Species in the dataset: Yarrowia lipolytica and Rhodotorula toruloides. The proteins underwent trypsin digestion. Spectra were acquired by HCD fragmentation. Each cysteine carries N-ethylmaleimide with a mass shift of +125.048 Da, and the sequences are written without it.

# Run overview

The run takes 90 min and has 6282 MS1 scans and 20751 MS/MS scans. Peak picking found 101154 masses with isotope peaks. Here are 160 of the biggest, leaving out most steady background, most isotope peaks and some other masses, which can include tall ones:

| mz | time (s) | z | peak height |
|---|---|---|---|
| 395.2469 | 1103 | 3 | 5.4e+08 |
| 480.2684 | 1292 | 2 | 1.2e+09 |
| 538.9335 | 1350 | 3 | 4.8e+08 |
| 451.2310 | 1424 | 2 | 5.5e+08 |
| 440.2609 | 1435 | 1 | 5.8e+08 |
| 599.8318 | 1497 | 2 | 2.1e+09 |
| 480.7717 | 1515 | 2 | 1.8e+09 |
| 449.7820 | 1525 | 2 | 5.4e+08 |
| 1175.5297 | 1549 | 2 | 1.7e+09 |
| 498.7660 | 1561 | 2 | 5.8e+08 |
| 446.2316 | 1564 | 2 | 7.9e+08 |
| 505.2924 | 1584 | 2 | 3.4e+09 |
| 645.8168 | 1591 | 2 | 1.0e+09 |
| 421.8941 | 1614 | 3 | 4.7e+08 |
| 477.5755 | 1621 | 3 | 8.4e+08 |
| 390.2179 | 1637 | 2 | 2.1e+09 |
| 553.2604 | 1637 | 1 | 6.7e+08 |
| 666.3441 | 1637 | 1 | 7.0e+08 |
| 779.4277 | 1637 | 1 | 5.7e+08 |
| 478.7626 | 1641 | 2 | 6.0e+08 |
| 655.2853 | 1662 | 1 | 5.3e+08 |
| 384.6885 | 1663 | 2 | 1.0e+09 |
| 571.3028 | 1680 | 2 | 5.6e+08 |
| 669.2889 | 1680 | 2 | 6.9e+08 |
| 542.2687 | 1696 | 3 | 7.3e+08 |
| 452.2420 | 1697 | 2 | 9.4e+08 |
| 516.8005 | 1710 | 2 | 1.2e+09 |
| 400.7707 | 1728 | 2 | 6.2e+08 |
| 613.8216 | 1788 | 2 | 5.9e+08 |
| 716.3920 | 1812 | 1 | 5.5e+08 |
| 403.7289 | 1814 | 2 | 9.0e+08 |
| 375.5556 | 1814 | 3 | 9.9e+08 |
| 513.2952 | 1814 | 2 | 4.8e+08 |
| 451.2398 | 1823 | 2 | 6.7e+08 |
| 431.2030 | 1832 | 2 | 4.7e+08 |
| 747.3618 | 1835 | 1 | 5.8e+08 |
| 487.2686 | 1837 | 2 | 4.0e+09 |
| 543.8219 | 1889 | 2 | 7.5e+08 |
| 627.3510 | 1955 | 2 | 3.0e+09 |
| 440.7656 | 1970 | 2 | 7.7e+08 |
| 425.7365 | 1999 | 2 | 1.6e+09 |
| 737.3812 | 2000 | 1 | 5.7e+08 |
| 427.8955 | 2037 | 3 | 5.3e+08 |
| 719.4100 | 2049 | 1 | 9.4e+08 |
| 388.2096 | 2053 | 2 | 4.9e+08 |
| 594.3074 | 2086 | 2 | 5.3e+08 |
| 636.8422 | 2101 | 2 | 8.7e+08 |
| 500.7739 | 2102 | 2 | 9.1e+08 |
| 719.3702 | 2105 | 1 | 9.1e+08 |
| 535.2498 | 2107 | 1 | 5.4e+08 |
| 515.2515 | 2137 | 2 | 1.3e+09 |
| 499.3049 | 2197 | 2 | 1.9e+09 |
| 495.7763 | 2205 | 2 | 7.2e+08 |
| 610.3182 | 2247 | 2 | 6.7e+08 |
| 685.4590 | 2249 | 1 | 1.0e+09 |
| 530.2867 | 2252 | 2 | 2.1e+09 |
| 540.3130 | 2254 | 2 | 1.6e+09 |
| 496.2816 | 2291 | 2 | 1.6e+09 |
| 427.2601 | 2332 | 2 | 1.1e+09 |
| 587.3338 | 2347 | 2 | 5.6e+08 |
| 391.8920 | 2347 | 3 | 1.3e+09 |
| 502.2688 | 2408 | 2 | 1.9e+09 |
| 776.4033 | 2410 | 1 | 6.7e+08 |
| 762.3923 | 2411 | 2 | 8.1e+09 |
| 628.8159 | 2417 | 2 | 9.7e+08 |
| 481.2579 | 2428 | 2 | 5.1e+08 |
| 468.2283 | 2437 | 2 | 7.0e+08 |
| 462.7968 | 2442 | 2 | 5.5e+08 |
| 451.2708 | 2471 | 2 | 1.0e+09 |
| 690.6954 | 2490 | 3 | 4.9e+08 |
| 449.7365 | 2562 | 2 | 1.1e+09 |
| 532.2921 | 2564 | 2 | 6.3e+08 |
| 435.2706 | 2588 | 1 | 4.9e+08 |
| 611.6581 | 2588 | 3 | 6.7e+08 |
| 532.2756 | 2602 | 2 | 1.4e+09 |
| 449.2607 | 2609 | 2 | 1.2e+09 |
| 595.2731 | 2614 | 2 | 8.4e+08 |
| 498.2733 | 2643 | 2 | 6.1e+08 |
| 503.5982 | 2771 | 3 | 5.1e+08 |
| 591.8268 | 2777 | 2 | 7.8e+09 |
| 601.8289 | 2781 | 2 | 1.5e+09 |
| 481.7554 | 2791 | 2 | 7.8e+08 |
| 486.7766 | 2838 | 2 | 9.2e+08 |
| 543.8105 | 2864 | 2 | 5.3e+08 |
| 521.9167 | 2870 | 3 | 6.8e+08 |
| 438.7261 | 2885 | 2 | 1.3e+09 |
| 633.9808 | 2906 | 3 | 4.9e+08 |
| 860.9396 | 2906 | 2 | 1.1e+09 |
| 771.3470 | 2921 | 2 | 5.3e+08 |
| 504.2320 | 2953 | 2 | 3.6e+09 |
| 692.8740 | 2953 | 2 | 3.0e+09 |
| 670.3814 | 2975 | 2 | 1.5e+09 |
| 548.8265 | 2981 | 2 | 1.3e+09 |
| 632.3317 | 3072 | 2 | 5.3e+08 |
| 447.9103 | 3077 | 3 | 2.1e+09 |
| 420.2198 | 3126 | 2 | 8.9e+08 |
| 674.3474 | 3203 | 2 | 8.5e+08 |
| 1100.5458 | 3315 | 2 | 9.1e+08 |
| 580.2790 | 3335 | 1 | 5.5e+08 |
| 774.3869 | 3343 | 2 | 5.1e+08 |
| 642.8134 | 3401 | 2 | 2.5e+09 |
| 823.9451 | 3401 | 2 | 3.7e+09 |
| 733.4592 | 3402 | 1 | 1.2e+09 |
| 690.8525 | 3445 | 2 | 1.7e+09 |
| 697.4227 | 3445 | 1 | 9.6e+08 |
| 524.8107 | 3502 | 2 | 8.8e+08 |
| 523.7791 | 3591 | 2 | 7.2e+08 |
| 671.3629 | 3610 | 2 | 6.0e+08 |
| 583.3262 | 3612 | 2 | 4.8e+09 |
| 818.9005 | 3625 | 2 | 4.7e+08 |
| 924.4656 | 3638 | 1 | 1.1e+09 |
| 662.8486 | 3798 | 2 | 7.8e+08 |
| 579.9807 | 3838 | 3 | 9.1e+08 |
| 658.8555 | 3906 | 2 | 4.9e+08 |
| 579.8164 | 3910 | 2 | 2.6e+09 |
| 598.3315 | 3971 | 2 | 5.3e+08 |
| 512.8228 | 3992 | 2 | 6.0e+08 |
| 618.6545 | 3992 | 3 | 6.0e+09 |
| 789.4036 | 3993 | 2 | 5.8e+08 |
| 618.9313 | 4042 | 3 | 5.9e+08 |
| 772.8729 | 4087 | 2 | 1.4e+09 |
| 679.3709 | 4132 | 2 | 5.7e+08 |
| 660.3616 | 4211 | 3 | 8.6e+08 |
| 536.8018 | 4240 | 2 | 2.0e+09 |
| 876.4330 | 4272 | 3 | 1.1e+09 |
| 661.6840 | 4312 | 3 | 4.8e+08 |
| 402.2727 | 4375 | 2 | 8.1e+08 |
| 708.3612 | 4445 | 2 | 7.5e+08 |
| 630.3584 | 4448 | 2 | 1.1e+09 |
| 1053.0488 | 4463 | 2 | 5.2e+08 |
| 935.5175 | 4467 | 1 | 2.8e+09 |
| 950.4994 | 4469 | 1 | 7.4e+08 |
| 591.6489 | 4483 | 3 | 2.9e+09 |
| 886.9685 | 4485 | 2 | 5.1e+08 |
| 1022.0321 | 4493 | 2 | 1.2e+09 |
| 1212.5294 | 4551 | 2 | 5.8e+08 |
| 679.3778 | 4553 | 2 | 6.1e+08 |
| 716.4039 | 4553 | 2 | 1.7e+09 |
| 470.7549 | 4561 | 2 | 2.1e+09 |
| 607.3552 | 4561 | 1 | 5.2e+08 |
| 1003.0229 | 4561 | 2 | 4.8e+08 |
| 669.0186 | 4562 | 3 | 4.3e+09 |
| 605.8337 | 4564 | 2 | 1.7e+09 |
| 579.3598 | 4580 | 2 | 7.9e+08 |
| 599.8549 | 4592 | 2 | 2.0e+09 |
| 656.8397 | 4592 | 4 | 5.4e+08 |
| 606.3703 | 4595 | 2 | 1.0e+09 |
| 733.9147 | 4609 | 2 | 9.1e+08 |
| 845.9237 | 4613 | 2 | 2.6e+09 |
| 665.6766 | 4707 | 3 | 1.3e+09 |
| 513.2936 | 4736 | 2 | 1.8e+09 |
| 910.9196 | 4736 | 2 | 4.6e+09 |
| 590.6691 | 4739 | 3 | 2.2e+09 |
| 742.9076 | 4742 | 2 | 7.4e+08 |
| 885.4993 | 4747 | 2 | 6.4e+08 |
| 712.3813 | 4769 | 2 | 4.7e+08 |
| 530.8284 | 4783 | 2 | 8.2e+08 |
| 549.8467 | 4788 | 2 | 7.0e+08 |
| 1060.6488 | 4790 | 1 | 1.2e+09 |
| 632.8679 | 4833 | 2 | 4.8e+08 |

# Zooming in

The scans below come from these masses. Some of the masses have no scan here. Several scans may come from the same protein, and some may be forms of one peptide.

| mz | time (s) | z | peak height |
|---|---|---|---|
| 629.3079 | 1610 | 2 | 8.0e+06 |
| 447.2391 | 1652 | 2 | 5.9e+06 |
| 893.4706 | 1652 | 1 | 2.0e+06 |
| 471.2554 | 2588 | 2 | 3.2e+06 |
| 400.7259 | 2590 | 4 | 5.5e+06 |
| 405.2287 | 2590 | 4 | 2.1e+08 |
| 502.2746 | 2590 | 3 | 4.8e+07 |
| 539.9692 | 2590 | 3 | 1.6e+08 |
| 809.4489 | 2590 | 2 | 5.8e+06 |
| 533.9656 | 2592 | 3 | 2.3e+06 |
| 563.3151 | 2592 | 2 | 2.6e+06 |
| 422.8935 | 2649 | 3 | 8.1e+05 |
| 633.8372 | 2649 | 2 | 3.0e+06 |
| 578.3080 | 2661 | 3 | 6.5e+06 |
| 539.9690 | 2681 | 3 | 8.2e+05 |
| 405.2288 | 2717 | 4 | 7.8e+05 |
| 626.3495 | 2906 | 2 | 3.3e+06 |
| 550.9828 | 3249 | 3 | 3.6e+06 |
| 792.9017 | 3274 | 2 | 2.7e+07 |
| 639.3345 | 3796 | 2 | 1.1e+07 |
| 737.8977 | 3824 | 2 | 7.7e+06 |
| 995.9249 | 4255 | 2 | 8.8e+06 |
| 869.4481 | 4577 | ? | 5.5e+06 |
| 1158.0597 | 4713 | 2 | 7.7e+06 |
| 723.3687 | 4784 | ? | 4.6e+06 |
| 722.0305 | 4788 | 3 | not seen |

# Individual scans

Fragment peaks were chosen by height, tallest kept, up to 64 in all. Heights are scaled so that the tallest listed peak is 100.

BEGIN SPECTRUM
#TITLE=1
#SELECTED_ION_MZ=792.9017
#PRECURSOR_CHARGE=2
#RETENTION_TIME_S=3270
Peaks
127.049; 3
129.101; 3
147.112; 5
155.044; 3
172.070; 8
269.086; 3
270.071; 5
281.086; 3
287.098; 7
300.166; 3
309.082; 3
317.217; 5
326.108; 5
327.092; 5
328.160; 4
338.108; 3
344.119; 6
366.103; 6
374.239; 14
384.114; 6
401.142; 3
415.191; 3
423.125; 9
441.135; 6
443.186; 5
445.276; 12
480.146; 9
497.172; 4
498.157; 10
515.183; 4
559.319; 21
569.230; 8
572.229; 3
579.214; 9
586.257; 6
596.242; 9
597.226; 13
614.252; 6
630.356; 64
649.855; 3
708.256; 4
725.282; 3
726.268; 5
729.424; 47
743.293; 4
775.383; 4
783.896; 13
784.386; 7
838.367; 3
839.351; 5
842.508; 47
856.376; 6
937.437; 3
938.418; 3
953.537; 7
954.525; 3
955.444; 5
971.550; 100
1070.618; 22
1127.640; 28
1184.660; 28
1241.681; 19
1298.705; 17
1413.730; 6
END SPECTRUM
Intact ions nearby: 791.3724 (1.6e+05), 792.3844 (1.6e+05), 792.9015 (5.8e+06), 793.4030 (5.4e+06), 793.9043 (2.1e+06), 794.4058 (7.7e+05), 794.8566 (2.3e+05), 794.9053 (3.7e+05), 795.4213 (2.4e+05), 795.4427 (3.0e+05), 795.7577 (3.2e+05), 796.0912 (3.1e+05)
Potential peptides:
- GNDGGGGVELVANAGGLK, 99%
Source protein: sphingolipid 4-desaturase (FGENESH: predicted gene_10.287, A0A0K3CIU7)
Fragment annotation:
y1-18	129.10
y1	147.11
b2-17	155.04
b2	172.07
b3-18	269.09
b3-17	270.07
b3	287.10
y3	317.22
b4-18	326.11
b4-17	327.09
b4	344.12
y4	374.24
b5-17	384.11
b5	401.14
b6-17	441.14
y5	445.28
b7-18	497.17
b7-17	498.16
b7	515.18
y6	559.32
a8	586.26
b8-18	596.24
b8-17	597.23
b8	614.25
y7	630.36
y15(2+)	649.86
b9-18	725.28
b9-17	726.27
y8	729.42
b9	743.29
parent-18(2+)	783.90
parent-17(2+)	784.39
b10-18	838.37
b10-17	839.35
y9	842.51
b10	856.38
b11-18	937.44
b11-17	938.42
y10-18	953.54
y10-17	954.53
b11	955.44
y10	971.55
y11	1070.62
y12	1127.64
y13	1184.66
y14	1241.68
y15	1298.71
y16	1413.73

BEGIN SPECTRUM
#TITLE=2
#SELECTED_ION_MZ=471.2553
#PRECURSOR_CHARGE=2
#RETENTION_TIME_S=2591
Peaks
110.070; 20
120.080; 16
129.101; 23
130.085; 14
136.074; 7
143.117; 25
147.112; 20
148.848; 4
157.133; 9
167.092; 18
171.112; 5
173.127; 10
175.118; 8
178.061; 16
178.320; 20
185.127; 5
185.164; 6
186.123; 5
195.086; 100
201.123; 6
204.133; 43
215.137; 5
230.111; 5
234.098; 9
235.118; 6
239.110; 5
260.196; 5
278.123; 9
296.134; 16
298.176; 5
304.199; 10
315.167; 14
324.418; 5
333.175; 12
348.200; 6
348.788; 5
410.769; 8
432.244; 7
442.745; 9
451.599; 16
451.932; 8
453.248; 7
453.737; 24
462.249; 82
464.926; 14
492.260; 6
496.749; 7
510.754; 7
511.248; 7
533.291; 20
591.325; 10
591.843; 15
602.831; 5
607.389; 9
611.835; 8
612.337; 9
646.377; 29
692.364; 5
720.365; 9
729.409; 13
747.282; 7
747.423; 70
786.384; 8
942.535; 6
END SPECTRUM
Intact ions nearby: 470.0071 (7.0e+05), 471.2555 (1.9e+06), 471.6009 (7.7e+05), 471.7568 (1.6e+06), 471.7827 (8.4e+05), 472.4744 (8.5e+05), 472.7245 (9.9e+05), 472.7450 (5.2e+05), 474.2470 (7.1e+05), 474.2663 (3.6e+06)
Potential peptides:
- GHTITVEGK, 99%
Source protein: Small nuclear ribonucleoprotein Sm D3 (FGENESH: predicted gene_3.147, A0A0K3CBD0)
Fragment annotation:
Imm-H	110.07
y1-18	129.10
y1-17	130.09
y1	147.11
a2	167.09
int TV-28	173.13
y2-18	186.12
b2	195.09
int TV	201.12
y2	204.13
int TI	215.14
b3-18	278.12
b3	296.13
y3-18	315.17
y3	333.18
y4	432.24
y8(2+)	442.75
parent-18(2+)	462.25
b5-18	492.26
y5	533.29
b6-18	591.33
y6	646.38
b7-18	720.37
y7-18	729.41
y7	747.42

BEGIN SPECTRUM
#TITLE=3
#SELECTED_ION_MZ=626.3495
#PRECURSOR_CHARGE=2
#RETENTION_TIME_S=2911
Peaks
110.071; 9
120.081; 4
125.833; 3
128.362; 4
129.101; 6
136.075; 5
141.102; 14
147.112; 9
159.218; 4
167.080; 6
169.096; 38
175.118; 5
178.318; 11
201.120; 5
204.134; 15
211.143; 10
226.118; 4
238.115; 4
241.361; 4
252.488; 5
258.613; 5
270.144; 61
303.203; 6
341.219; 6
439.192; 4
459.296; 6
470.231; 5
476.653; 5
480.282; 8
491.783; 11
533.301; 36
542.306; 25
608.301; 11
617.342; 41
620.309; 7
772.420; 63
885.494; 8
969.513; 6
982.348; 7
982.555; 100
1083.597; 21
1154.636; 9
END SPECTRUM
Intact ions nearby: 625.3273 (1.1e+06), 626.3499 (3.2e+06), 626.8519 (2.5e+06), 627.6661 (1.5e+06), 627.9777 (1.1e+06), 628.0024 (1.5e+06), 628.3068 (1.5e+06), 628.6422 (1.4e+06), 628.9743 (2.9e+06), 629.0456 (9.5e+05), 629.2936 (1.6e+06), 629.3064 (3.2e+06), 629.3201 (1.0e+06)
Potential peptides:
- PATPLPTDGVVGK, 99%
Source protein: RHTO0S05e07492g1_1 (RHTO0S_05e07492g, A0A061AT39)
Fragment annotation:
y1-18	129.10
a2	141.10
y1	147.11
b2	169.10
y2	204.13
int PL	211.14
b3	270.14
y3	303.20
y5	459.30
b5	480.28
y10(2+)	491.78
y11-18(2+)	533.30
y11(2+)	542.31
parent-18(2+)	617.34
y8	772.42
y9	885.49
y10	982.56
y11	1083.60
y12	1154.64

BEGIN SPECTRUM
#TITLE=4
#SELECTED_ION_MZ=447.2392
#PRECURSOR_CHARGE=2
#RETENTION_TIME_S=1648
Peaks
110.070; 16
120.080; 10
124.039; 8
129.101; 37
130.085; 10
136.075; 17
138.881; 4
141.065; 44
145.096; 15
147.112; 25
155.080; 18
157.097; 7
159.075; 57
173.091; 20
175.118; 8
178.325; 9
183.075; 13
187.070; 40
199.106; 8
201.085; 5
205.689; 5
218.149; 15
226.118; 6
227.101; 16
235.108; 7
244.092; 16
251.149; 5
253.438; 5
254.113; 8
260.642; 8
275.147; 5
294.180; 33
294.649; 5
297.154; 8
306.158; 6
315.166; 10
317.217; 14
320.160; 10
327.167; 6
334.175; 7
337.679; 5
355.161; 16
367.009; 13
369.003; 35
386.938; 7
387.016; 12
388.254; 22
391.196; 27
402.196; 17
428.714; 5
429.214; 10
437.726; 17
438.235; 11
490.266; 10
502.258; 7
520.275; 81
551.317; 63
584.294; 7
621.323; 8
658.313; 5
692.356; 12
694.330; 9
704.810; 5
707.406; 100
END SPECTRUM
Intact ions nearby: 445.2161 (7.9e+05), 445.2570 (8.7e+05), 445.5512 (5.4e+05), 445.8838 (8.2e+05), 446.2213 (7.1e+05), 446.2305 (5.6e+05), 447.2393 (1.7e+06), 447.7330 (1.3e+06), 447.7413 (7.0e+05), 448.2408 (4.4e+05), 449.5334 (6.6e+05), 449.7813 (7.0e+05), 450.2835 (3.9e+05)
Potential peptides:
- GEGVYAVAK, 99%
Source protein: BY PROTMAP: gi|472584223|gb|EMS21829.1| DUF221 domain containing membrane protein [Rhodosporidium toruloides NP11] gi|647394451|emb|CDR35681.1| RHTO0S01e04764g1_1 [Rhodosporidium toruloides] (FGENESH: predicted gene_10.148, A0A0K3CLY2)
Fragment annotation:
y1-18	129.10
y1-17	130.09
Imm-Y	136.08
y1	147.11
a2	159.08
b2	187.07
y2	218.15
b3	244.09
y3	317.22
int GVY	320.16
int VYA	334.18
y4	388.25
int GVYA	391.20
parent-18(2+)	438.24
y5	551.32
b7-18	658.31
y7	707.41

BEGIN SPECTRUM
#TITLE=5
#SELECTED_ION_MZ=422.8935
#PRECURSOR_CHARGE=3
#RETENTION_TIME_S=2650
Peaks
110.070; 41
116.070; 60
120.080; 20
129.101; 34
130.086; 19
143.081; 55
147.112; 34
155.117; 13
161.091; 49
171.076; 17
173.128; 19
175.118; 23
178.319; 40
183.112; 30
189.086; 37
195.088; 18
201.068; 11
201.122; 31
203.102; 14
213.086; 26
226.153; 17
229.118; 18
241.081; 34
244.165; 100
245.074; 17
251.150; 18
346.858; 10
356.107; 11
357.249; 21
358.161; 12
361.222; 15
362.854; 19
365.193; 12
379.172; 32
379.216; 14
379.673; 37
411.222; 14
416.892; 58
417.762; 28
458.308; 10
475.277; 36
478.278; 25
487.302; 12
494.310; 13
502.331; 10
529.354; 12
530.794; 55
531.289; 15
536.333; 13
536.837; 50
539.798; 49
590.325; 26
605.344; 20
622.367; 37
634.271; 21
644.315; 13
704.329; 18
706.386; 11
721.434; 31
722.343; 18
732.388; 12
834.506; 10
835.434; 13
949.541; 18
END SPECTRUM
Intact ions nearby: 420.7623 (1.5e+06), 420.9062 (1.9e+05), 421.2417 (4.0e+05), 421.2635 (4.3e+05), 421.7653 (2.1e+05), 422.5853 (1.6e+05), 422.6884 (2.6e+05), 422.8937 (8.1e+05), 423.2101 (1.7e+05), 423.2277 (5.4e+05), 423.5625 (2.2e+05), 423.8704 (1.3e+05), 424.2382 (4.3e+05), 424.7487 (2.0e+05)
Potential peptides:
- STEDLVQHIPK, 99%
Source protein: RHTO0S05e07492g1_1 (RHTO0S_05e07492g, A0A061AT39)
Fragment annotation:
Imm-H	110.07
y1-18	129.10
y1-17	130.09
y1	147.11
a2	161.09
b2-18	171.08
b2	189.09
int DL-28	201.12
y2-18	226.15
int DL	229.12
y2	244.17
int ED	245.07
int HI	251.15
y3	357.25
int EDL	358.16
y6(2+)	361.22
int VQH	365.19
parent-18(3+)	416.89
y7(2+)	417.76
y8(2+)	475.28
int LVQH	478.28
y4	494.31
y9-18(2+)	530.79
y9-17(2+)	531.29
y9(2+)	539.80
y10(2+)	590.33
y5-17	605.34
y5	622.37
y6	721.43
y8	949.54

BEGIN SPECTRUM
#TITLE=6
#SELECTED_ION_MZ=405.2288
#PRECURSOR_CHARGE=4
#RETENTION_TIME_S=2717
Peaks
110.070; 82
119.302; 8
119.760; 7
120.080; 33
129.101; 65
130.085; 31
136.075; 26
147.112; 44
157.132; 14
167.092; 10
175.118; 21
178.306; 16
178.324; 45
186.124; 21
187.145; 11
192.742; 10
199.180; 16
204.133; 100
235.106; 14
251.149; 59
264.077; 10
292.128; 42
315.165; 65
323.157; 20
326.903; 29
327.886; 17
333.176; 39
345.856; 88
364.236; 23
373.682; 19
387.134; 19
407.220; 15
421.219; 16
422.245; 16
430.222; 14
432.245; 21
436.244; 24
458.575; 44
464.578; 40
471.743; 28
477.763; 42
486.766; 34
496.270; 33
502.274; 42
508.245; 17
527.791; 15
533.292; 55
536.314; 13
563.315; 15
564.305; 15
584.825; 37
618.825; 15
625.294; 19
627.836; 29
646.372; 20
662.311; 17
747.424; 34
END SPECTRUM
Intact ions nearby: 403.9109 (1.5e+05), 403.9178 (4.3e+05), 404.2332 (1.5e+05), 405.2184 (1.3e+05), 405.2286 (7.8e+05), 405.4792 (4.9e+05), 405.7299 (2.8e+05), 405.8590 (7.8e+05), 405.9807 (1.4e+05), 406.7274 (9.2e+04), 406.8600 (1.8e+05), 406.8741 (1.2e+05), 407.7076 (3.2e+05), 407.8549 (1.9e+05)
Against scan 2, the neutral mass is about 676.39 Da heavier. The peaks in common include that scan's y1, y2, y3, y4, y5, y6 and y7.
Potential peptides:
- LLHEALGHTITVEGK, 99%
Source protein: Small nuclear ribonucleoprotein Sm D3 (FGENESH: predicted gene_3.147, A0A0K3CBD0)
Fragment annotation:
Imm-H	110.07
y1-18	129.10
y1-17	130.09
y1	147.11
y3(2+)	167.09
y2-18	186.12
a2	199.18
y2	204.13
int LH	251.15
y3-18	315.17
y3	333.18
b3	364.24
y4	432.25
b8(2+)	436.24
y13(3+)	464.58
b9-18(2+)	477.76
b9(2+)	486.77
y14(3+)	502.27
y10(2+)	527.79
y5	533.29
a5	536.31
y11(2+)	563.32
b5	564.31
b11-18(2+)	584.83
y12-18(2+)	618.83
y12(2+)	627.84
y6	646.37
y7	747.42

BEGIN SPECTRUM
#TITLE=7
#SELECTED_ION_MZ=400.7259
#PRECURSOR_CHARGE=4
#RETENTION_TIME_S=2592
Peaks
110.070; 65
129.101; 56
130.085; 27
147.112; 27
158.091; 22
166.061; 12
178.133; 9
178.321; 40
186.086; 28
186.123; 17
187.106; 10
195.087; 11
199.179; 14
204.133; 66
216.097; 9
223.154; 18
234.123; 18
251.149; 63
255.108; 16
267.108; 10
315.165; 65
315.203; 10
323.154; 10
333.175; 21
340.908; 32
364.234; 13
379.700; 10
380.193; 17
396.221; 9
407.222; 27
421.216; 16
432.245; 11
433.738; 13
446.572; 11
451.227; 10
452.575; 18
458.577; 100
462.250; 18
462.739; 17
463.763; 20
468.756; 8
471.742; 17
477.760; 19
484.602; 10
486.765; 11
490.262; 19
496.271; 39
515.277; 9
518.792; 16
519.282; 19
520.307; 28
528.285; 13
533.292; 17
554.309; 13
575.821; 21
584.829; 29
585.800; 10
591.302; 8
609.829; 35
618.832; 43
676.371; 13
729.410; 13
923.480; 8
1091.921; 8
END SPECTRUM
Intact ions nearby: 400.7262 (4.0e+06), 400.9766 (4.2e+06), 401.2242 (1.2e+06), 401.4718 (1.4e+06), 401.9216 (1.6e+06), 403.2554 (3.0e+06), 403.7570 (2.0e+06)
Relative to scan 6, the neutral mass is about 18.01 Da lighter. Shared peaks include scan 6's b3, y1, y2, y3, y4 and y5. Moved by the same mass, divided by the ion's charge: that scan's b9(2+) to 477.76, y7 to 729.41, y10(2+) to 518.79, y11(2+) to 554.31, y12(2+) to 618.83.
Potential peptides:
- LLHEALGHT[-18.0106]ITVEGK, 85%
- another sequence or form, 15%
Source protein: Small nuclear ribonucleoprotein Sm D3 (FGENESH: predicted gene_3.147, A0A0K3CBD0)
Fragment annotation:
Imm-H	110.07
y1-18	129.10
y1-17	130.09
y1	147.11
y2-18	186.12
y2-17	187.11
int GH	195.09
a2	199.18
y2	204.13
int LH-28	223.15
int LH	251.15
int HE	267.11
y3-18	315.17
y3	333.18
b3	364.23
int LHE	380.19
parent-18(4+)	396.22
y4	432.25
y8(2+)	433.74
int LHEA	451.23
y13(3+)	458.58
y9(2+)	462.25
b9-18(2+)	468.76
b9(2+)	477.76
y14(3+)	496.27
y5-18	515.28
y10(2+)	518.79
y5	533.29
y11(2+)	554.31
b11-18(2+)	575.82
b11(2+)	584.83
y12-18(2+)	609.83
y12(2+)	618.83
y7	729.41

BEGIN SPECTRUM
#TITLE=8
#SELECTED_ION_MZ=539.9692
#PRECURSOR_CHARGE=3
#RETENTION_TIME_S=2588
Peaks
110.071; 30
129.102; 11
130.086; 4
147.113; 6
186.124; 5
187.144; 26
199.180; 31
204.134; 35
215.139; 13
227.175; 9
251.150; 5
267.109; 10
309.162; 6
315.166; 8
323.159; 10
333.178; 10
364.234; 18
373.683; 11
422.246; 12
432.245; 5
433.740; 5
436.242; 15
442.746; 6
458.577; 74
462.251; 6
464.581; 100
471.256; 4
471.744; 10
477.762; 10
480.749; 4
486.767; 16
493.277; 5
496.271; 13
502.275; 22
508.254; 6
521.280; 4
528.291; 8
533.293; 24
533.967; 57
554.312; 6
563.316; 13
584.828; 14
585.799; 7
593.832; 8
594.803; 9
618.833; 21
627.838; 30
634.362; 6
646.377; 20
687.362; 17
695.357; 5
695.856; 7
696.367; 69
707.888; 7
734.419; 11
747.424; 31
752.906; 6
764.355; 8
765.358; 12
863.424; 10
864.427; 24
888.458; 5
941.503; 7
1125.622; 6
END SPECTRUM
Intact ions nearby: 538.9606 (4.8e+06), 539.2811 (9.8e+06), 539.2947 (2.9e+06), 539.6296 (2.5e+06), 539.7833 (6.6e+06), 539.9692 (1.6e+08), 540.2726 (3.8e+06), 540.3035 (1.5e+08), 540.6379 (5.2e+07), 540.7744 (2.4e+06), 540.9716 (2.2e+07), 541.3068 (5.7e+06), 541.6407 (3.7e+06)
Same neutral mass as scan 6, in a different charge state, but 2 min earlier. Recurring here: scan 6's y4, y5, y6, y7, y11(2+), y12(2+), y13(3+) and y14(3+).
Potential peptides:
- LLHEALGHTITVEGK, 99%
Source protein: Small nuclear ribonucleoprotein Sm D3 (FGENESH: predicted gene_3.147, A0A0K3CBD0)
Fragment annotation:
Imm-H	110.07
y1-18	129.10
y1-17	130.09
y1	147.11
y2-18	186.12
int TI-28	187.14
a2	199.18
y2	204.13
int TI	215.14
b2	227.18
int LH	251.15
int HE	267.11
y3-18	315.17
y3	333.18
b3	364.23
y4	432.25
y8-18(2+)	433.74
b8(2+)	436.24
y8(2+)	442.75
y9-18(2+)	462.25
y13(3+)	464.58
y9(2+)	471.26
b9-18(2+)	477.76
b9(2+)	486.77
b4	493.28
y14(3+)	502.28
y5	533.29
parent-18(3+)	533.97
y11-18(2+)	554.31
y11(2+)	563.32
b11-18(2+)	584.83
b11(2+)	593.83
y12-18(2+)	618.83
y12(2+)	627.84
b12-18(2+)	634.36
y6	646.38
y13-18(2+)	687.36
y13(2+)	696.37
b13(2+)	707.89
b7	734.42
y7	747.42
y14(2+)	752.91
y9	941.50
y11	1125.62

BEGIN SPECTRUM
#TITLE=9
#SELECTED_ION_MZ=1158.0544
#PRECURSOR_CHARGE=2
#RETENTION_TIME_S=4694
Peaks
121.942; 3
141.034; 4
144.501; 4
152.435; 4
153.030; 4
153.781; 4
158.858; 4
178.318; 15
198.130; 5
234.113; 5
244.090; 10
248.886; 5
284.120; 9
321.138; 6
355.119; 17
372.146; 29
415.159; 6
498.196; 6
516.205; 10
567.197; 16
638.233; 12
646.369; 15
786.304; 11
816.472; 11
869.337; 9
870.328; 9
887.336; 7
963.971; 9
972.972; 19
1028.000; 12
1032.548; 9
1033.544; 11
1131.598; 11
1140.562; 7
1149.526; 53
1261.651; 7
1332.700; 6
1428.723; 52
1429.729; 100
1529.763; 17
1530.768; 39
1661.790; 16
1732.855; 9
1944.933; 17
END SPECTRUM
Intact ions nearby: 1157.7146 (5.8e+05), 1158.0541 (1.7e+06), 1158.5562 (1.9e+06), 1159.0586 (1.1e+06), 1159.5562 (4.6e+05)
Potential peptides:
- QDQPDAMTPAEVSEGLGLDTLK, 90%
Source protein: ADP-ribosylation factor-like protein 1 (Rt10032_c09g3753, A0A511KIL9)
Fragment annotation:
b2	244.09
int PDA	284.12
b3-17	355.12
b3	372.15
int PDAM	415.16
int PDAMT	516.21
b5-17	567.20
b6-17	638.23
y6	646.37
b7	786.30
y8	816.47
b8-18	869.34
b8-17	870.33
y19-17(2+)	963.97
y20-17(2+)	1028.00
y10	1032.55
y10 13C	1033.54
parent-17(2+)	1149.53

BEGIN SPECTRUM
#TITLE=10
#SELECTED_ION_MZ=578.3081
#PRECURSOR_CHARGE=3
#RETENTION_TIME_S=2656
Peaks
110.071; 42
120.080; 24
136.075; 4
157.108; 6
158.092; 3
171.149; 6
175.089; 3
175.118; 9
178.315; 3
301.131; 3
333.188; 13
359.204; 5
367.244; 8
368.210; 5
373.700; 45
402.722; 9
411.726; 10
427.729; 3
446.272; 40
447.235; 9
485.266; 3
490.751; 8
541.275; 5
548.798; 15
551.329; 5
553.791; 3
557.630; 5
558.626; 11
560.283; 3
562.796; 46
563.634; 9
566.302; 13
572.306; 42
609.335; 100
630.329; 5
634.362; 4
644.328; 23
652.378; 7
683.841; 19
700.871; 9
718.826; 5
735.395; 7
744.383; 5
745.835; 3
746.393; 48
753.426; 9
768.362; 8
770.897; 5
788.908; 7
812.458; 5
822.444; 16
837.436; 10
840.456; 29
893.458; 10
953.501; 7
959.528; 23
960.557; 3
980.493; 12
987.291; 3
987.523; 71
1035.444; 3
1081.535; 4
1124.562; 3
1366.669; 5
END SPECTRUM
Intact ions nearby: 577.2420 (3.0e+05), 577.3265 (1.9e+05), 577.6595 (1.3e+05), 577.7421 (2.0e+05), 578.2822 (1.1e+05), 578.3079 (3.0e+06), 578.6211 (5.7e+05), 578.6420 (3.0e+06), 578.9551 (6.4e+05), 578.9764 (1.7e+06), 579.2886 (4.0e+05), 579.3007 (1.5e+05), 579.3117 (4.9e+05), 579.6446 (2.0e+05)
Potential peptides:
- RPIPSTTSFHYLSAR, 99%
Source protein: NudC domain-containing protein 1 (FGENESH: predicted gene_5.604, A0A0K3CE39)
Fragment annotation:
Imm-H	110.07
Imm-F	120.08
Imm-Y	136.08
y1-18	157.11
y1-17	158.09
y1	175.12
int HY	301.13
y3	333.19
b3	367.24
b7-18(2+)	368.21
y6(2+)	373.70
b8-18(2+)	411.73
y4	446.27
y7(2+)	447.24
y8(2+)	490.75
y9(2+)	541.28
b5	551.33
b10-18(2+)	553.79
b10(2+)	562.80
parent-18(3+)	572.31
y5	609.34
b6-18	634.36
b11(2+)	644.33
b6	652.38
y12(2+)	683.84
b12(2+)	700.87
b13(2+)	744.38
y6	746.39
b7	753.43
b14-18(2+)	770.90
y14(2+)	788.91
a8	812.46
b8-18	822.44
b8	840.46
y7	893.46
a9	959.53
y8	980.49
b9	987.52
y9	1081.54
y12	1366.67

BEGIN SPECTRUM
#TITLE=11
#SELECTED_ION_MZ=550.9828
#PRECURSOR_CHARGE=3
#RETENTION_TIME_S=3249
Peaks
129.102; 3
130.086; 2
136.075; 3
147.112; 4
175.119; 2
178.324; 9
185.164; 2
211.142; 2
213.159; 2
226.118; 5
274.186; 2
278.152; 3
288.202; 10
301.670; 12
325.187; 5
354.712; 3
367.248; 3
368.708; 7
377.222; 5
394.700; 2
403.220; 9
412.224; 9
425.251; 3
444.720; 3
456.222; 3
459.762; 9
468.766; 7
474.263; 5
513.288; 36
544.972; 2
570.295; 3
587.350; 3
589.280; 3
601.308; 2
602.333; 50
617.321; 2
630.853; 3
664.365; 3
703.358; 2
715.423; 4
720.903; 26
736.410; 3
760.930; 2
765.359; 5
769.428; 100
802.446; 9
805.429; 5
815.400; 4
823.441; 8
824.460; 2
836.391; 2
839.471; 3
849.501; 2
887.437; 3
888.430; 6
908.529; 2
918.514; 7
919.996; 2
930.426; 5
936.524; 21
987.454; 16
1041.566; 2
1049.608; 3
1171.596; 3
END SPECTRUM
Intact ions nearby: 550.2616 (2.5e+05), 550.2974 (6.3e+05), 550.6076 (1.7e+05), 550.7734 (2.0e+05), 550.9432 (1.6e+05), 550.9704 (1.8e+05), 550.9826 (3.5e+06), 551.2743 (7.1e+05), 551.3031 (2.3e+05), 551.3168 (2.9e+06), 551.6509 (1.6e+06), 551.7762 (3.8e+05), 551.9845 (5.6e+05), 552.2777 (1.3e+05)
Potential peptides:
- IPLRPSNASIPQVMK, 99%
Source protein: NudC domain-containing protein 1 (FGENESH: predicted gene_5.604, A0A0K3CE39)
Fragment annotation:
y1-18	129.10
y1-17	130.09
y1	147.11
b2	211.14
int PQ	226.12
y2	278.15
y5(2+)	301.67
int PQV	325.19
int PLR	367.25
y3	377.22
b8(2+)	425.25
b9-18(2+)	459.76
b9(2+)	468.77
y14(3+)	513.29
parent-18(3+)	544.97
y5	602.33
y12(2+)	664.37
y6	715.42
y13(2+)	720.90
y14(2+)	769.43
y7	802.45
b8	849.50
a9	908.53
b9-18	918.51
b9	936.52
b10	1049.61

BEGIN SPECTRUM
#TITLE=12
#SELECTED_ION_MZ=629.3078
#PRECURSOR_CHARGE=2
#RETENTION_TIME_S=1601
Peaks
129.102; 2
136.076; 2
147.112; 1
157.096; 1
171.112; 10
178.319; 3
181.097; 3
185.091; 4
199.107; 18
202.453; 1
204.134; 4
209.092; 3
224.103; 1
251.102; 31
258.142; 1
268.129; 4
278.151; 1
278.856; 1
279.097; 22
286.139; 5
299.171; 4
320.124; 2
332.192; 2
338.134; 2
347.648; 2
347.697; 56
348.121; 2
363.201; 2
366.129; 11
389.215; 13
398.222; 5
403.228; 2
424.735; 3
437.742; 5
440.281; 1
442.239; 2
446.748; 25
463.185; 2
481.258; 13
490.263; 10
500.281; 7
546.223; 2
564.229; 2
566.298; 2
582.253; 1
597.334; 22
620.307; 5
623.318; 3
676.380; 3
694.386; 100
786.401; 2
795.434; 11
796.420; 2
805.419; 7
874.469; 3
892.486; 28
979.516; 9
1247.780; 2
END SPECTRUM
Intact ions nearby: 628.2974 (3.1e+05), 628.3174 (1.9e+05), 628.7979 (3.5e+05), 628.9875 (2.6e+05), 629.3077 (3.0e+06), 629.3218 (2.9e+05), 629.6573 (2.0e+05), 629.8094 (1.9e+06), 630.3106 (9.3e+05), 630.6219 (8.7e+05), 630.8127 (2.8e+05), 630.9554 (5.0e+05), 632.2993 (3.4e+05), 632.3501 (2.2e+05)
Potential peptides:
- DYSPTPPPAQGK, 99%
Source protein: BY PROTMAP: gi|472587294|gb|EMS24793.1| Sec1 family protein [Rhodosporidium toruloides NP11] gi|647401221|emb|CDR47304.1| RHTO0S14e01970g1_1 [Rhodosporidium toruloides] (FGENESH: predicted gene_2.581, A0A0K3CEC5)
Fragment annotation:
y1-18	129.10
Imm-Y	136.08
y1	147.11
int SP-28	157.10
int PT-28	171.11
int PT-18	181.10
int SP	185.09
int PT	199.11
y2	204.13
a2	251.10
int SPT-18	268.13
b2	279.10
int SPT	286.14
y6(2+)	299.17
y3	332.19
a3	338.13
y7(2+)	347.70
b3-18	348.12
int PPPA	363.20
b3	366.13
y8-18(2+)	389.22
y8(2+)	398.22
y4	403.23
y9-18(2+)	437.74
y9(2+)	446.75
b4	463.19
y10-18(2+)	481.26
y10(2+)	490.26
y5	500.28
b5-18	546.22
b5	564.23
y6	597.33
parent-18(2+)	620.31
y7	694.39
y8	795.43
y9-18	874.47
y9	892.49
y10	979.52

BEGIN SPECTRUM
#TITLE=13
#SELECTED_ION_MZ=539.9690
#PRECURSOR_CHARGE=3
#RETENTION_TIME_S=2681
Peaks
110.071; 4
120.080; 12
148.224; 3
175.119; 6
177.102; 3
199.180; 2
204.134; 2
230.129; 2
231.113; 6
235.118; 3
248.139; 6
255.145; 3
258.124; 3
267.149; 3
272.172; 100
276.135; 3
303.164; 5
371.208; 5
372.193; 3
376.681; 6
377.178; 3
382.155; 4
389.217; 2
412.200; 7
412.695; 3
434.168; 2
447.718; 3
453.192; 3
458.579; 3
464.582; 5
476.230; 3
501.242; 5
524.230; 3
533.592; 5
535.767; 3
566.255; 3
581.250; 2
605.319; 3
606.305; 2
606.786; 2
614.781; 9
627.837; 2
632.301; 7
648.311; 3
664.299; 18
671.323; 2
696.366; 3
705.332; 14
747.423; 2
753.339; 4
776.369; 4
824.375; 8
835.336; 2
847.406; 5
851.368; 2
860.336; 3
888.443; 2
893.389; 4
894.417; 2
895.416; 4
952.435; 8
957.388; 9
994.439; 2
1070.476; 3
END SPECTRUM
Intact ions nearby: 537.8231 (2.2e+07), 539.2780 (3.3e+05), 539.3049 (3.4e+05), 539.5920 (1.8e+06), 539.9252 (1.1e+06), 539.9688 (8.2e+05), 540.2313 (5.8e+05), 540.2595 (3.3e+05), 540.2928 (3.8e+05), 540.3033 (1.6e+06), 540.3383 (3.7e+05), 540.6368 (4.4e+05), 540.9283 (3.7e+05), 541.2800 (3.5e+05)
Same precursor as scan 8, but 2 min later. The peaks in common include scan 8's y2, y7, y12(2+), y13(2+) and y13(3+).
Potential peptides:
- LLHEALGHTITVEGK, 90%
Source protein: Small nuclear ribonucleoprotein Sm D3 (FGENESH: predicted gene_3.147, A0A0K3CBD0)
Fragment annotation:
Imm-H	110.07
a2	199.18
y2	204.13
y5(2+)	267.15
y13(3+)	464.58
y12(2+)	627.84
y13(2+)	696.37
y7	747.42
Probable second peptide in the scan: QFLPHM[+15.9949]AAGFNDPR, 3+, precursor 539.59. Ions: y1 175.12, y2 272.17, b2 276.14, b3 389.22, y4 501.24, y5 648.31, y6 705.33, y7 776.37, y8 847.41, y9 994.44

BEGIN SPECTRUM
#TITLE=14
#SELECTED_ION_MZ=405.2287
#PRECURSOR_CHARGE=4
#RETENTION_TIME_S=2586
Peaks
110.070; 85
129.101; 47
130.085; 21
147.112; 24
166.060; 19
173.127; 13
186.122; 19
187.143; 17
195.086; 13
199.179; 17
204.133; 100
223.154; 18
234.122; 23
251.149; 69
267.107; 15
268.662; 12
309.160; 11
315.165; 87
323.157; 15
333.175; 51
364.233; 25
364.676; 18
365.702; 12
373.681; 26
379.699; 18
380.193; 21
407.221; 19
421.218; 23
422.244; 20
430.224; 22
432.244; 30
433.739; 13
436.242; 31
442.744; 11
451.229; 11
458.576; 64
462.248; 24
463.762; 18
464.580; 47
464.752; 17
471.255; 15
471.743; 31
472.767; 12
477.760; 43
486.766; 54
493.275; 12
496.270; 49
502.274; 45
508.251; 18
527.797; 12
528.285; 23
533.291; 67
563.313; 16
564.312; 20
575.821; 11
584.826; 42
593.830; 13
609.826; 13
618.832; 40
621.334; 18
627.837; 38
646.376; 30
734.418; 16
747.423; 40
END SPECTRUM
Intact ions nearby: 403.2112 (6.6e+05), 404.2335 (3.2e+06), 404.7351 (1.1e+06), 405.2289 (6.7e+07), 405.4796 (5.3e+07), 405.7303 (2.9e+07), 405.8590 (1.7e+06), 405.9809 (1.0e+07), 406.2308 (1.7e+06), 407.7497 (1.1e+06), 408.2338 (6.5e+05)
Same neutral mass as scan 8, in a different charge state and at about the same time. The peaks in common include that scan's y6, y7, y8(2+), y9(2+), y11(2+), y12(2+), y13(3+) and y14(3+).
Potential peptides:
- LLHEALGHTITVEGK, 99%
Source protein: Small nuclear ribonucleoprotein Sm D3 (FGENESH: predicted gene_3.147, A0A0K3CBD0)
Fragment annotation:
Imm-H	110.07
y1-18	129.10
y1-17	130.09
y1	147.11
y2-18	186.12
int GH	195.09
a2	199.18
y2	204.13
int LH-28	223.15
int LH	251.15
int HE	267.11
y3-18	315.17
y3	333.18
b3	364.23
y7-17(2+)	365.70
int LHE	380.19
y4	432.24
y8-18(2+)	433.74
b8(2+)	436.24
y8(2+)	442.74
int LHEA	451.23
y9-18(2+)	462.25
y13(3+)	464.58
y9(2+)	471.26
b9-18(2+)	477.76
b9(2+)	486.77
b4	493.28
y14(3+)	502.27
y10(2+)	527.80
y5	533.29
y11(2+)	563.31
b5	564.31
b11-18(2+)	584.83
b11(2+)	593.83
y12-18(2+)	618.83
y12(2+)	627.84
y6	646.38
b7	734.42
y7	747.42

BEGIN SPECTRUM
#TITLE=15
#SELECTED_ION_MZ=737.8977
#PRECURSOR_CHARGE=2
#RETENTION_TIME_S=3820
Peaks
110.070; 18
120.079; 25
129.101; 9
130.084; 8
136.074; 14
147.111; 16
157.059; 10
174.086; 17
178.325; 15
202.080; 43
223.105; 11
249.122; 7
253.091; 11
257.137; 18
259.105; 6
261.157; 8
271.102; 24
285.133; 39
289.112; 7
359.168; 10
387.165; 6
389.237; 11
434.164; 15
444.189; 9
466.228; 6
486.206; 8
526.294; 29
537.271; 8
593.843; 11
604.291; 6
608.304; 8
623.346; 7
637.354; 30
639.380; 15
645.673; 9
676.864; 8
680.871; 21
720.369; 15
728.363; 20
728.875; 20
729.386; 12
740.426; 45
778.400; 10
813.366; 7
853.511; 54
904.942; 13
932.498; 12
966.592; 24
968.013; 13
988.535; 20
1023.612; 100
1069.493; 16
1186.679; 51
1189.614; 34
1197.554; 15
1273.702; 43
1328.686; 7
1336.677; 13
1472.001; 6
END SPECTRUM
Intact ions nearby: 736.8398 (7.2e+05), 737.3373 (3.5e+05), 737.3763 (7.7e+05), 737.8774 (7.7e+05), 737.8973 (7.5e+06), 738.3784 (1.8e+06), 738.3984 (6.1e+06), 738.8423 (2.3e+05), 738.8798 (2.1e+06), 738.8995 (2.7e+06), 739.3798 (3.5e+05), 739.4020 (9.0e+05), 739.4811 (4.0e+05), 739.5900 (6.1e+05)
Potential peptides:
- NSSYGLLTLHLEK, 99%
Source protein: NudC domain-containing protein 1 (FGENESH: predicted gene_5.604, A0A0K3CE39)
Fragment annotation:
Imm-H	110.07
y1-18	129.10
y1-17	130.08
Imm-Y	136.07
y1	147.11
a2	174.09
b2	202.08
b3-18	271.10
b3	289.11
y3	389.24
b4-18	434.16
y4	526.29
y10(2+)	593.84
y11(2+)	637.35
y5	639.38
y12(2+)	680.87
parent-17(2+)	729.39
y6	740.43
y7	853.51
y8	966.59
y9	1023.61
y10	1186.68
y11	1273.70
b12	1328.69

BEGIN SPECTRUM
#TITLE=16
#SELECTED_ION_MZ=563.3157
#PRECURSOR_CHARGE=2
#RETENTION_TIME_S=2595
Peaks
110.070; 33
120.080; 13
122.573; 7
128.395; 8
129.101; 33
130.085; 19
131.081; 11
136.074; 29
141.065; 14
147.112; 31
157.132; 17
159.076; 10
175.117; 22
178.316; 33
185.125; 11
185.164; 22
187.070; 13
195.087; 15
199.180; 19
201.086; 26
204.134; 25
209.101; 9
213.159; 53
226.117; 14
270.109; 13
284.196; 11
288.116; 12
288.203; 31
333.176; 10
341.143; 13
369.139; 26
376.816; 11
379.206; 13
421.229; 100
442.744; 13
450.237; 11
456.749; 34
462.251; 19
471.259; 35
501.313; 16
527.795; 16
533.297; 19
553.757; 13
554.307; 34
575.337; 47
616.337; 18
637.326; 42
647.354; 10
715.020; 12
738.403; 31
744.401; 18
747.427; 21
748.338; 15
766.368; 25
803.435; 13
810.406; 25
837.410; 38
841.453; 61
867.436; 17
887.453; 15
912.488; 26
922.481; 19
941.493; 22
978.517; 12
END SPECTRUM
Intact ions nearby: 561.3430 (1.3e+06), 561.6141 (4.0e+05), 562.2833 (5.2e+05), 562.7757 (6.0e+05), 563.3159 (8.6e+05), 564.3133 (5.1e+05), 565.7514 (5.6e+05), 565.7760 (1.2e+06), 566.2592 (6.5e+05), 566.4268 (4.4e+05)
Against scan 2, the neutral mass is about 184.12 Da heavier. Shared peaks include scan 2's y1, y2, y3, y5, y7 and y8(2+). Moved by the same mass: scan 2's b2 to 379.21 (b4 here).
Potential peptides:
- ALGHTITVEGK, 99%
Source protein: Small nuclear ribonucleoprotein Sm D3 (FGENESH: predicted gene_3.147, A0A0K3CBD0)
Fragment annotation:
Imm-H	110.07
y1-18	129.10
y1-17	130.09
y1	147.11
a2	157.13
b2	185.13
y2	204.13
y3	333.18
b4	379.21
y8(2+)	442.74
b5-18	462.25
y9(2+)	471.26
y10(2+)	527.80
y5	533.30
parent-18(2+)	554.31
b6-18	575.34
y7	747.43
y8-17	867.44
b9	922.48
y9	941.49

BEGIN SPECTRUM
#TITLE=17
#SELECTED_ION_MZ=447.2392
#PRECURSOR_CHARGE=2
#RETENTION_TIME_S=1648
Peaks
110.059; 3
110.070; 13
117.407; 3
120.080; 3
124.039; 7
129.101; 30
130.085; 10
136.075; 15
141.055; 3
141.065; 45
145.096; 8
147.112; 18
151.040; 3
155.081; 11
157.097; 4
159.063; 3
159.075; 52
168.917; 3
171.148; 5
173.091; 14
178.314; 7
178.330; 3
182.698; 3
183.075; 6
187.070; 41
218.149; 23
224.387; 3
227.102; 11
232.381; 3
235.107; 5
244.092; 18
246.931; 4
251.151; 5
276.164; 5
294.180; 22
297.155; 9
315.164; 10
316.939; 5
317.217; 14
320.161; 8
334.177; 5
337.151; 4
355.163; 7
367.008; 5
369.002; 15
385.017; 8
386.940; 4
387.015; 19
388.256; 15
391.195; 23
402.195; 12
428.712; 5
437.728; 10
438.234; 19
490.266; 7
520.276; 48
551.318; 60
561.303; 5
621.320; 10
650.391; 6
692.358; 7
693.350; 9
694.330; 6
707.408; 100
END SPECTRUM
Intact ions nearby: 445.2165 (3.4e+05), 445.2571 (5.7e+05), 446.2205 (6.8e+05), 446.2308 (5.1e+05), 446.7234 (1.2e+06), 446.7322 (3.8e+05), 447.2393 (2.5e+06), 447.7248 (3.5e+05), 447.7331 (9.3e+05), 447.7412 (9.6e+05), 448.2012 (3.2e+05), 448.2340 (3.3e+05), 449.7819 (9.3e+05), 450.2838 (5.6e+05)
The same precursor as scan 4 and at about the same time. Recurring here: scan 4's b2, b3, y1, y2, y3, y4, y5 and y7.
Potential peptides:
- GEGVYAVAK, 99%
Source protein: BY PROTMAP: gi|472584223|gb|EMS21829.1| DUF221 domain containing membrane protein [Rhodosporidium toruloides NP11] gi|647394451|emb|CDR35681.1| RHTO0S01e04764g1_1 [Rhodosporidium toruloides] (FGENESH: predicted gene_10.148, A0A0K3CLY2)
Fragment annotation:
y1-18	129.10
y1-17	130.09
Imm-Y	136.08
y1	147.11
int GV	157.10
a2	159.08
b2	187.07
y2	218.15
int YA	235.11
b3	244.09
y5(2+)	276.16
y3	317.22
int GVY	320.16
int VYA	334.18
y4	388.26
int GVYA	391.20
parent-18(2+)	438.23
y5	551.32
y6	650.39
y7	707.41

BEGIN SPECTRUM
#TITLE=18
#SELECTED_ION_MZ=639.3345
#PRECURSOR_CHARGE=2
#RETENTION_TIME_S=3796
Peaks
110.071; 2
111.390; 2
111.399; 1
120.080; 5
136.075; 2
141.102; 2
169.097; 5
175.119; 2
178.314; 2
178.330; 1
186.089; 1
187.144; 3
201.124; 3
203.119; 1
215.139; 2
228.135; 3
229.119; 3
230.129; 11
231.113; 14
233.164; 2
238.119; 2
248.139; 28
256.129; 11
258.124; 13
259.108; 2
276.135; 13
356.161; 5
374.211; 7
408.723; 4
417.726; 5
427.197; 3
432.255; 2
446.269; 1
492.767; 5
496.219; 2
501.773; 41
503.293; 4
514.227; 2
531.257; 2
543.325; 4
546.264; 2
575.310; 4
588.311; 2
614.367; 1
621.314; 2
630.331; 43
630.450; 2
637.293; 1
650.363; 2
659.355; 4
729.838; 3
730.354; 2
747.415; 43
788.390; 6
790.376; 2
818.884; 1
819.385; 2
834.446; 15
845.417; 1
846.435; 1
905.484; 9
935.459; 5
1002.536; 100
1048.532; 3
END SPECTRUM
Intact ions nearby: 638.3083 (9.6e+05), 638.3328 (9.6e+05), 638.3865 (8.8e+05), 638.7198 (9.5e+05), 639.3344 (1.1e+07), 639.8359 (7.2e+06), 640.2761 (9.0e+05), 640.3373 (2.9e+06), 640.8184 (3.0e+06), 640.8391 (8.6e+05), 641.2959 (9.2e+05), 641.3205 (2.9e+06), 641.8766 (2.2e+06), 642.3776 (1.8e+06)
Potential peptides:
- QFPASPFASVAR, 99%
Source protein: BY PROTMAP: gi|472584833|gb|EMS22408.1| nucleus export protein Brr6 [Rhodosporidium toruloides NP11] gi|647401032|emb|CDR46963.1| RHTO0S13e04126g1_1 [Rhodosporidium toruloides] (FGENESH: predicted gene_18.60, A0A0K3CRB8)
Fragment annotation:
Imm-F	120.08
int PA-28	141.10
int PA	169.10
y1	175.12
int PAS-18	238.12
a2	248.14
int PAS	256.13
b2-18	258.12
b2-17	259.11
b2	276.14
b3-17	356.16
y7(2+)	374.21
y8-18(2+)	408.72
y8(2+)	417.73
b4-17	427.20
y4	432.26
y10-18(2+)	492.77
y10(2+)	501.77
y5	503.29
b5-17	514.23
b5	531.26
y11(2+)	575.31
parent-18(2+)	630.33
y6	650.36
y7	747.42
y8	834.45
y9	905.48
y10	1002.54

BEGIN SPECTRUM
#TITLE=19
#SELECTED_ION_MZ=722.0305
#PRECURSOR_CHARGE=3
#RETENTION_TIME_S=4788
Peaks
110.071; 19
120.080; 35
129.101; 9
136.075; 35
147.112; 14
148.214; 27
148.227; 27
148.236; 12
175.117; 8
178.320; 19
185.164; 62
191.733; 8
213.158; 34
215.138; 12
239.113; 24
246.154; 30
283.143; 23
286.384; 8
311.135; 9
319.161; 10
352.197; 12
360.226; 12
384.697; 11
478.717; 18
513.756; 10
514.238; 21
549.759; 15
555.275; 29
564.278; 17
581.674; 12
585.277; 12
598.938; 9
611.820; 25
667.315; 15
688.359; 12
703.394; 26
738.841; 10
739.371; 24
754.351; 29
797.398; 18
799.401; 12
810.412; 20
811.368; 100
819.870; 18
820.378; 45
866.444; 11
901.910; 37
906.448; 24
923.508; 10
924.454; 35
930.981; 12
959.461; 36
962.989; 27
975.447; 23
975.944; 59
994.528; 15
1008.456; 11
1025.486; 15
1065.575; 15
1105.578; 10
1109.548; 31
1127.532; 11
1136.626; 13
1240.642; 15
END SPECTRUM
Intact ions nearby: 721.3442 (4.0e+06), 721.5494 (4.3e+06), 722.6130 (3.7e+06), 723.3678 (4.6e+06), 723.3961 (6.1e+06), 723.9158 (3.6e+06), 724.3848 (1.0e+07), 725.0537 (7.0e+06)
Potential peptides:
- YSHPSPPFLTLIGSSNFGSR, 90%
- THLM[+15.9949]SPAMAAAAAIAGHLADAR with an M+1 precursor, 5%
Source protein: CDP-diacylglycerol--glycerol-3-phosphate 3-phosphatidyltransferase (AAT19DRAFT_12596, A0A2T0AGP1)
Fragment annotation, assuming the first:
Imm-H	110.07
Imm-F	120.08
Imm-Y	136.08
y1	175.12
b9(2+)	513.76
b10-18(2+)	555.28
b10(2+)	564.28
b11-18(2+)	611.82
y6	667.32
y7	754.35
y8	811.37
y9-18	906.45
y9	924.45
b10-18	1109.55
b10	1127.53
b11	1240.64

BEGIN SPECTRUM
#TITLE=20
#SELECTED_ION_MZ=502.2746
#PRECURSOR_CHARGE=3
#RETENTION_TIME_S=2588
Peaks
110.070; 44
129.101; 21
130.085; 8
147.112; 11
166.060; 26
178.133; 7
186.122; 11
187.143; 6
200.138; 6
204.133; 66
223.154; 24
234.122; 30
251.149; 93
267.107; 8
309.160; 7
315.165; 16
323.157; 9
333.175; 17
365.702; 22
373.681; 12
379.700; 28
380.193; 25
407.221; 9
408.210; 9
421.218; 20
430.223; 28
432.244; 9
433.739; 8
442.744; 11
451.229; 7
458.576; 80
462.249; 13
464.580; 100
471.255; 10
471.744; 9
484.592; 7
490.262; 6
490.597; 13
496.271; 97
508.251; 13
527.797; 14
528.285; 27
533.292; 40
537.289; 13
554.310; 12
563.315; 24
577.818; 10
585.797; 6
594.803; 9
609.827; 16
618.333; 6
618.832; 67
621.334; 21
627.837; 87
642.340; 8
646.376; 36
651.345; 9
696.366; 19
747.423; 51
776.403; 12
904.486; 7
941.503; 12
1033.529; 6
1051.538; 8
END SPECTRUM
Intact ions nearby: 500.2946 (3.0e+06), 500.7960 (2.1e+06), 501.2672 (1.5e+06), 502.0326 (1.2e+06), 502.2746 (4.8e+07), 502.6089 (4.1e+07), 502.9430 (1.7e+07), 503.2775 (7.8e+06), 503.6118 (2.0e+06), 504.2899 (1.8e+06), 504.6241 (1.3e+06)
Compared with scan 13, the neutral mass is about 113.08 Da lighter. Shared peaks include scan 13's y2, y7, y12(2+), y13(2+) and y13(3+).
Potential peptides:
- LHEALGHTITVEGK, 99%
Source protein: Small nuclear ribonucleoprotein Sm D3 (FGENESH: predicted gene_3.147, A0A0K3CBD0)
Fragment annotation:
Imm-H	110.07
y1-18	129.10
y1-17	130.09
y1	147.11
y2-18	186.12
y2	204.13
a2	223.15
b2	251.15
int HE	267.11
y3-18	315.17
y3	333.18
y7-17(2+)	365.70
b7(2+)	379.70
b3	380.19
b8-18(2+)	421.22
b8(2+)	430.22
y4	432.24
y8-18(2+)	433.74
y8(2+)	442.74
b4	451.23
y9-18(2+)	462.25
y13(3+)	464.58
y9(2+)	471.26
parent-18(3+)	496.27
y10(2+)	527.80
b10-18(2+)	528.29
y5	533.29
b10(2+)	537.29
y11-18(2+)	554.31
y11(2+)	563.32
b11-18(2+)	577.82
y12-18(2+)	618.83
b6	621.33
y12(2+)	627.84
b12-18(2+)	642.34
y6	646.38
b12(2+)	651.35
y13(2+)	696.37
y7	747.42
y9	941.50

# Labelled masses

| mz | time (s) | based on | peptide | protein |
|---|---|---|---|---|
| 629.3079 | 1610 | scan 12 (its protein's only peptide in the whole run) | DYSPTPPPAQGK | BY PROTMAP: gi|472587294|gb|EMS24793.1| Sec1 family protein [Rhodosporidium toruloides NP11] gi|647401221|emb|CDR47304.1| RHTO0S14e01970g1_1 [Rhodosporidium toruloides] (A0A0K3CEC5) (rests on one peptide) |
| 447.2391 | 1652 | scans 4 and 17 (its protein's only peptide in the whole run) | GEGVYAVAK | BY PROTMAP: gi|472584223|gb|EMS21829.1| DUF221 domain containing membrane protein [Rhodosporidium toruloides NP11] gi|647394451|emb|CDR35681.1| RHTO0S01e04764g1_1 [Rhodosporidium toruloides] (A0A0K3CLY2) (rests on one peptide) |
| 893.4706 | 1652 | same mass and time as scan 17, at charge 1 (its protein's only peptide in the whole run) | GEGVYAVAK | BY PROTMAP: gi|472584223|gb|EMS21829.1| DUF221 domain containing membrane protein [Rhodosporidium toruloides NP11] gi|647394451|emb|CDR35681.1| RHTO0S01e04764g1_1 [Rhodosporidium toruloides] (A0A0K3CLY2) (rests on one peptide) |
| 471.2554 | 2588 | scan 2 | GHTITVEGK | Small nuclear ribonucleoprotein Sm D3 (A0A0K3CBD0) |
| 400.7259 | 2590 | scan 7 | LLHEALGHT[-18.0106]ITVEGK | Small nuclear ribonucleoprotein Sm D3 (A0A0K3CBD0) |
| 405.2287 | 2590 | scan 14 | LLHEALGHTITVEGK | Small nuclear ribonucleoprotein Sm D3 (A0A0K3CBD0) |
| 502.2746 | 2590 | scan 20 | LHEALGHTITVEGK | Small nuclear ribonucleoprotein Sm D3 (A0A0K3CBD0) |
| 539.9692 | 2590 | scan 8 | LLHEALGHTITVEGK | Small nuclear ribonucleoprotein Sm D3 (A0A0K3CBD0) |
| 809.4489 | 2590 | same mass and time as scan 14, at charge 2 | LLHEALGHTITVEGK | Small nuclear ribonucleoprotein Sm D3 (A0A0K3CBD0) |
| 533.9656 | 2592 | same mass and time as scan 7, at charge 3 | LLHEALGHT[-18.0106]ITVEGK | Small nuclear ribonucleoprotein Sm D3 (A0A0K3CBD0) |
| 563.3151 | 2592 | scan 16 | ALGHTITVEGK | Small nuclear ribonucleoprotein Sm D3 (A0A0K3CBD0) |
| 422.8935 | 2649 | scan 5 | STEDLVQHIPK | RHTO0S05e07492g1_1 (A0A061AT39) |
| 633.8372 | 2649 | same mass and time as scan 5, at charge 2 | STEDLVQHIPK | RHTO0S05e07492g1_1 (A0A061AT39) |
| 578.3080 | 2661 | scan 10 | RPIPSTTSFHYLSAR | NudC domain-containing protein 1 (A0A0K3CE39) |
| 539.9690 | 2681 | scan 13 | LLHEALGHTITVEGK | Small nuclear ribonucleoprotein Sm D3 (A0A0K3CBD0) |
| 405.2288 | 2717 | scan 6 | LLHEALGHTITVEGK | Small nuclear ribonucleoprotein Sm D3 (A0A0K3CBD0) |
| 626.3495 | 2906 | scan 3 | PATPLPTDGVVGK | RHTO0S05e07492g1_1 (A0A061AT39) |
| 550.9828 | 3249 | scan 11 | IPLRPSNASIPQVMK | NudC domain-containing protein 1 (A0A0K3CE39) |
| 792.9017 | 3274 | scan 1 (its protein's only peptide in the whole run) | GNDGGGGVELVANAGGLK | sphingolipid 4-desaturase (A0A0K3CIU7) (rests on one peptide) |
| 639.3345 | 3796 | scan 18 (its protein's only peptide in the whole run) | QFPASPFASVAR | BY PROTMAP: gi|472584833|gb|EMS22408.1| nucleus export protein Brr6 [Rhodosporidium toruloides NP11] gi|647401032|emb|CDR46963.1| RHTO0S13e04126g1_1 [Rhodosporidium toruloides] (A0A0K3CRB8) (rests on one peptide) |
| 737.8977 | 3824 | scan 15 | NSSYGLLTLHLEK | NudC domain-containing protein 1 (A0A0K3CE39) |
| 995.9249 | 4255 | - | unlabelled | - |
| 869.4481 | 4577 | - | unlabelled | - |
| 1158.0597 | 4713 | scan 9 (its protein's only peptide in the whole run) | QDQPDAMTPAEVSEGLGLDTLK | ADP-ribosylation factor-like protein 1 (A0A511KIL9) (rests on one peptide) |
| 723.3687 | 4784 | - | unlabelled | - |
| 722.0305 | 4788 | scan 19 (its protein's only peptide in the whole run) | YSHPSPPFLTLIGSSNFGSR | CDP-diacylglycerol--glycerol-3-phosphate 3-phosphatidyltransferase (A0A2T0AGP1) (rests on one peptide) |

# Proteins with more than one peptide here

- Scans 2, 6, 7, 8, 13, 14, 16 and 20: 4 peptides of Small nuclear ribonucleoprotein Sm D3 (FGENESH: predicted gene_3.147, A0A0K3CBD0). These scans cover residues 10-24 of its 126 residues.
- Scans 3 and 5: 2 peptides of RHTO0S05e07492g1_1 (RHTO0S_05e07492g, A0A061AT39). These scans cover residues 2-14 and 286-296 of its 442 residues.
- Scans 10, 11 and 15: 3 peptides of NudC domain-containing protein 1 (FGENESH: predicted gene_5.604, A0A0K3CE39). These scans cover residues 217-246 and 409-421 of its 700 residues.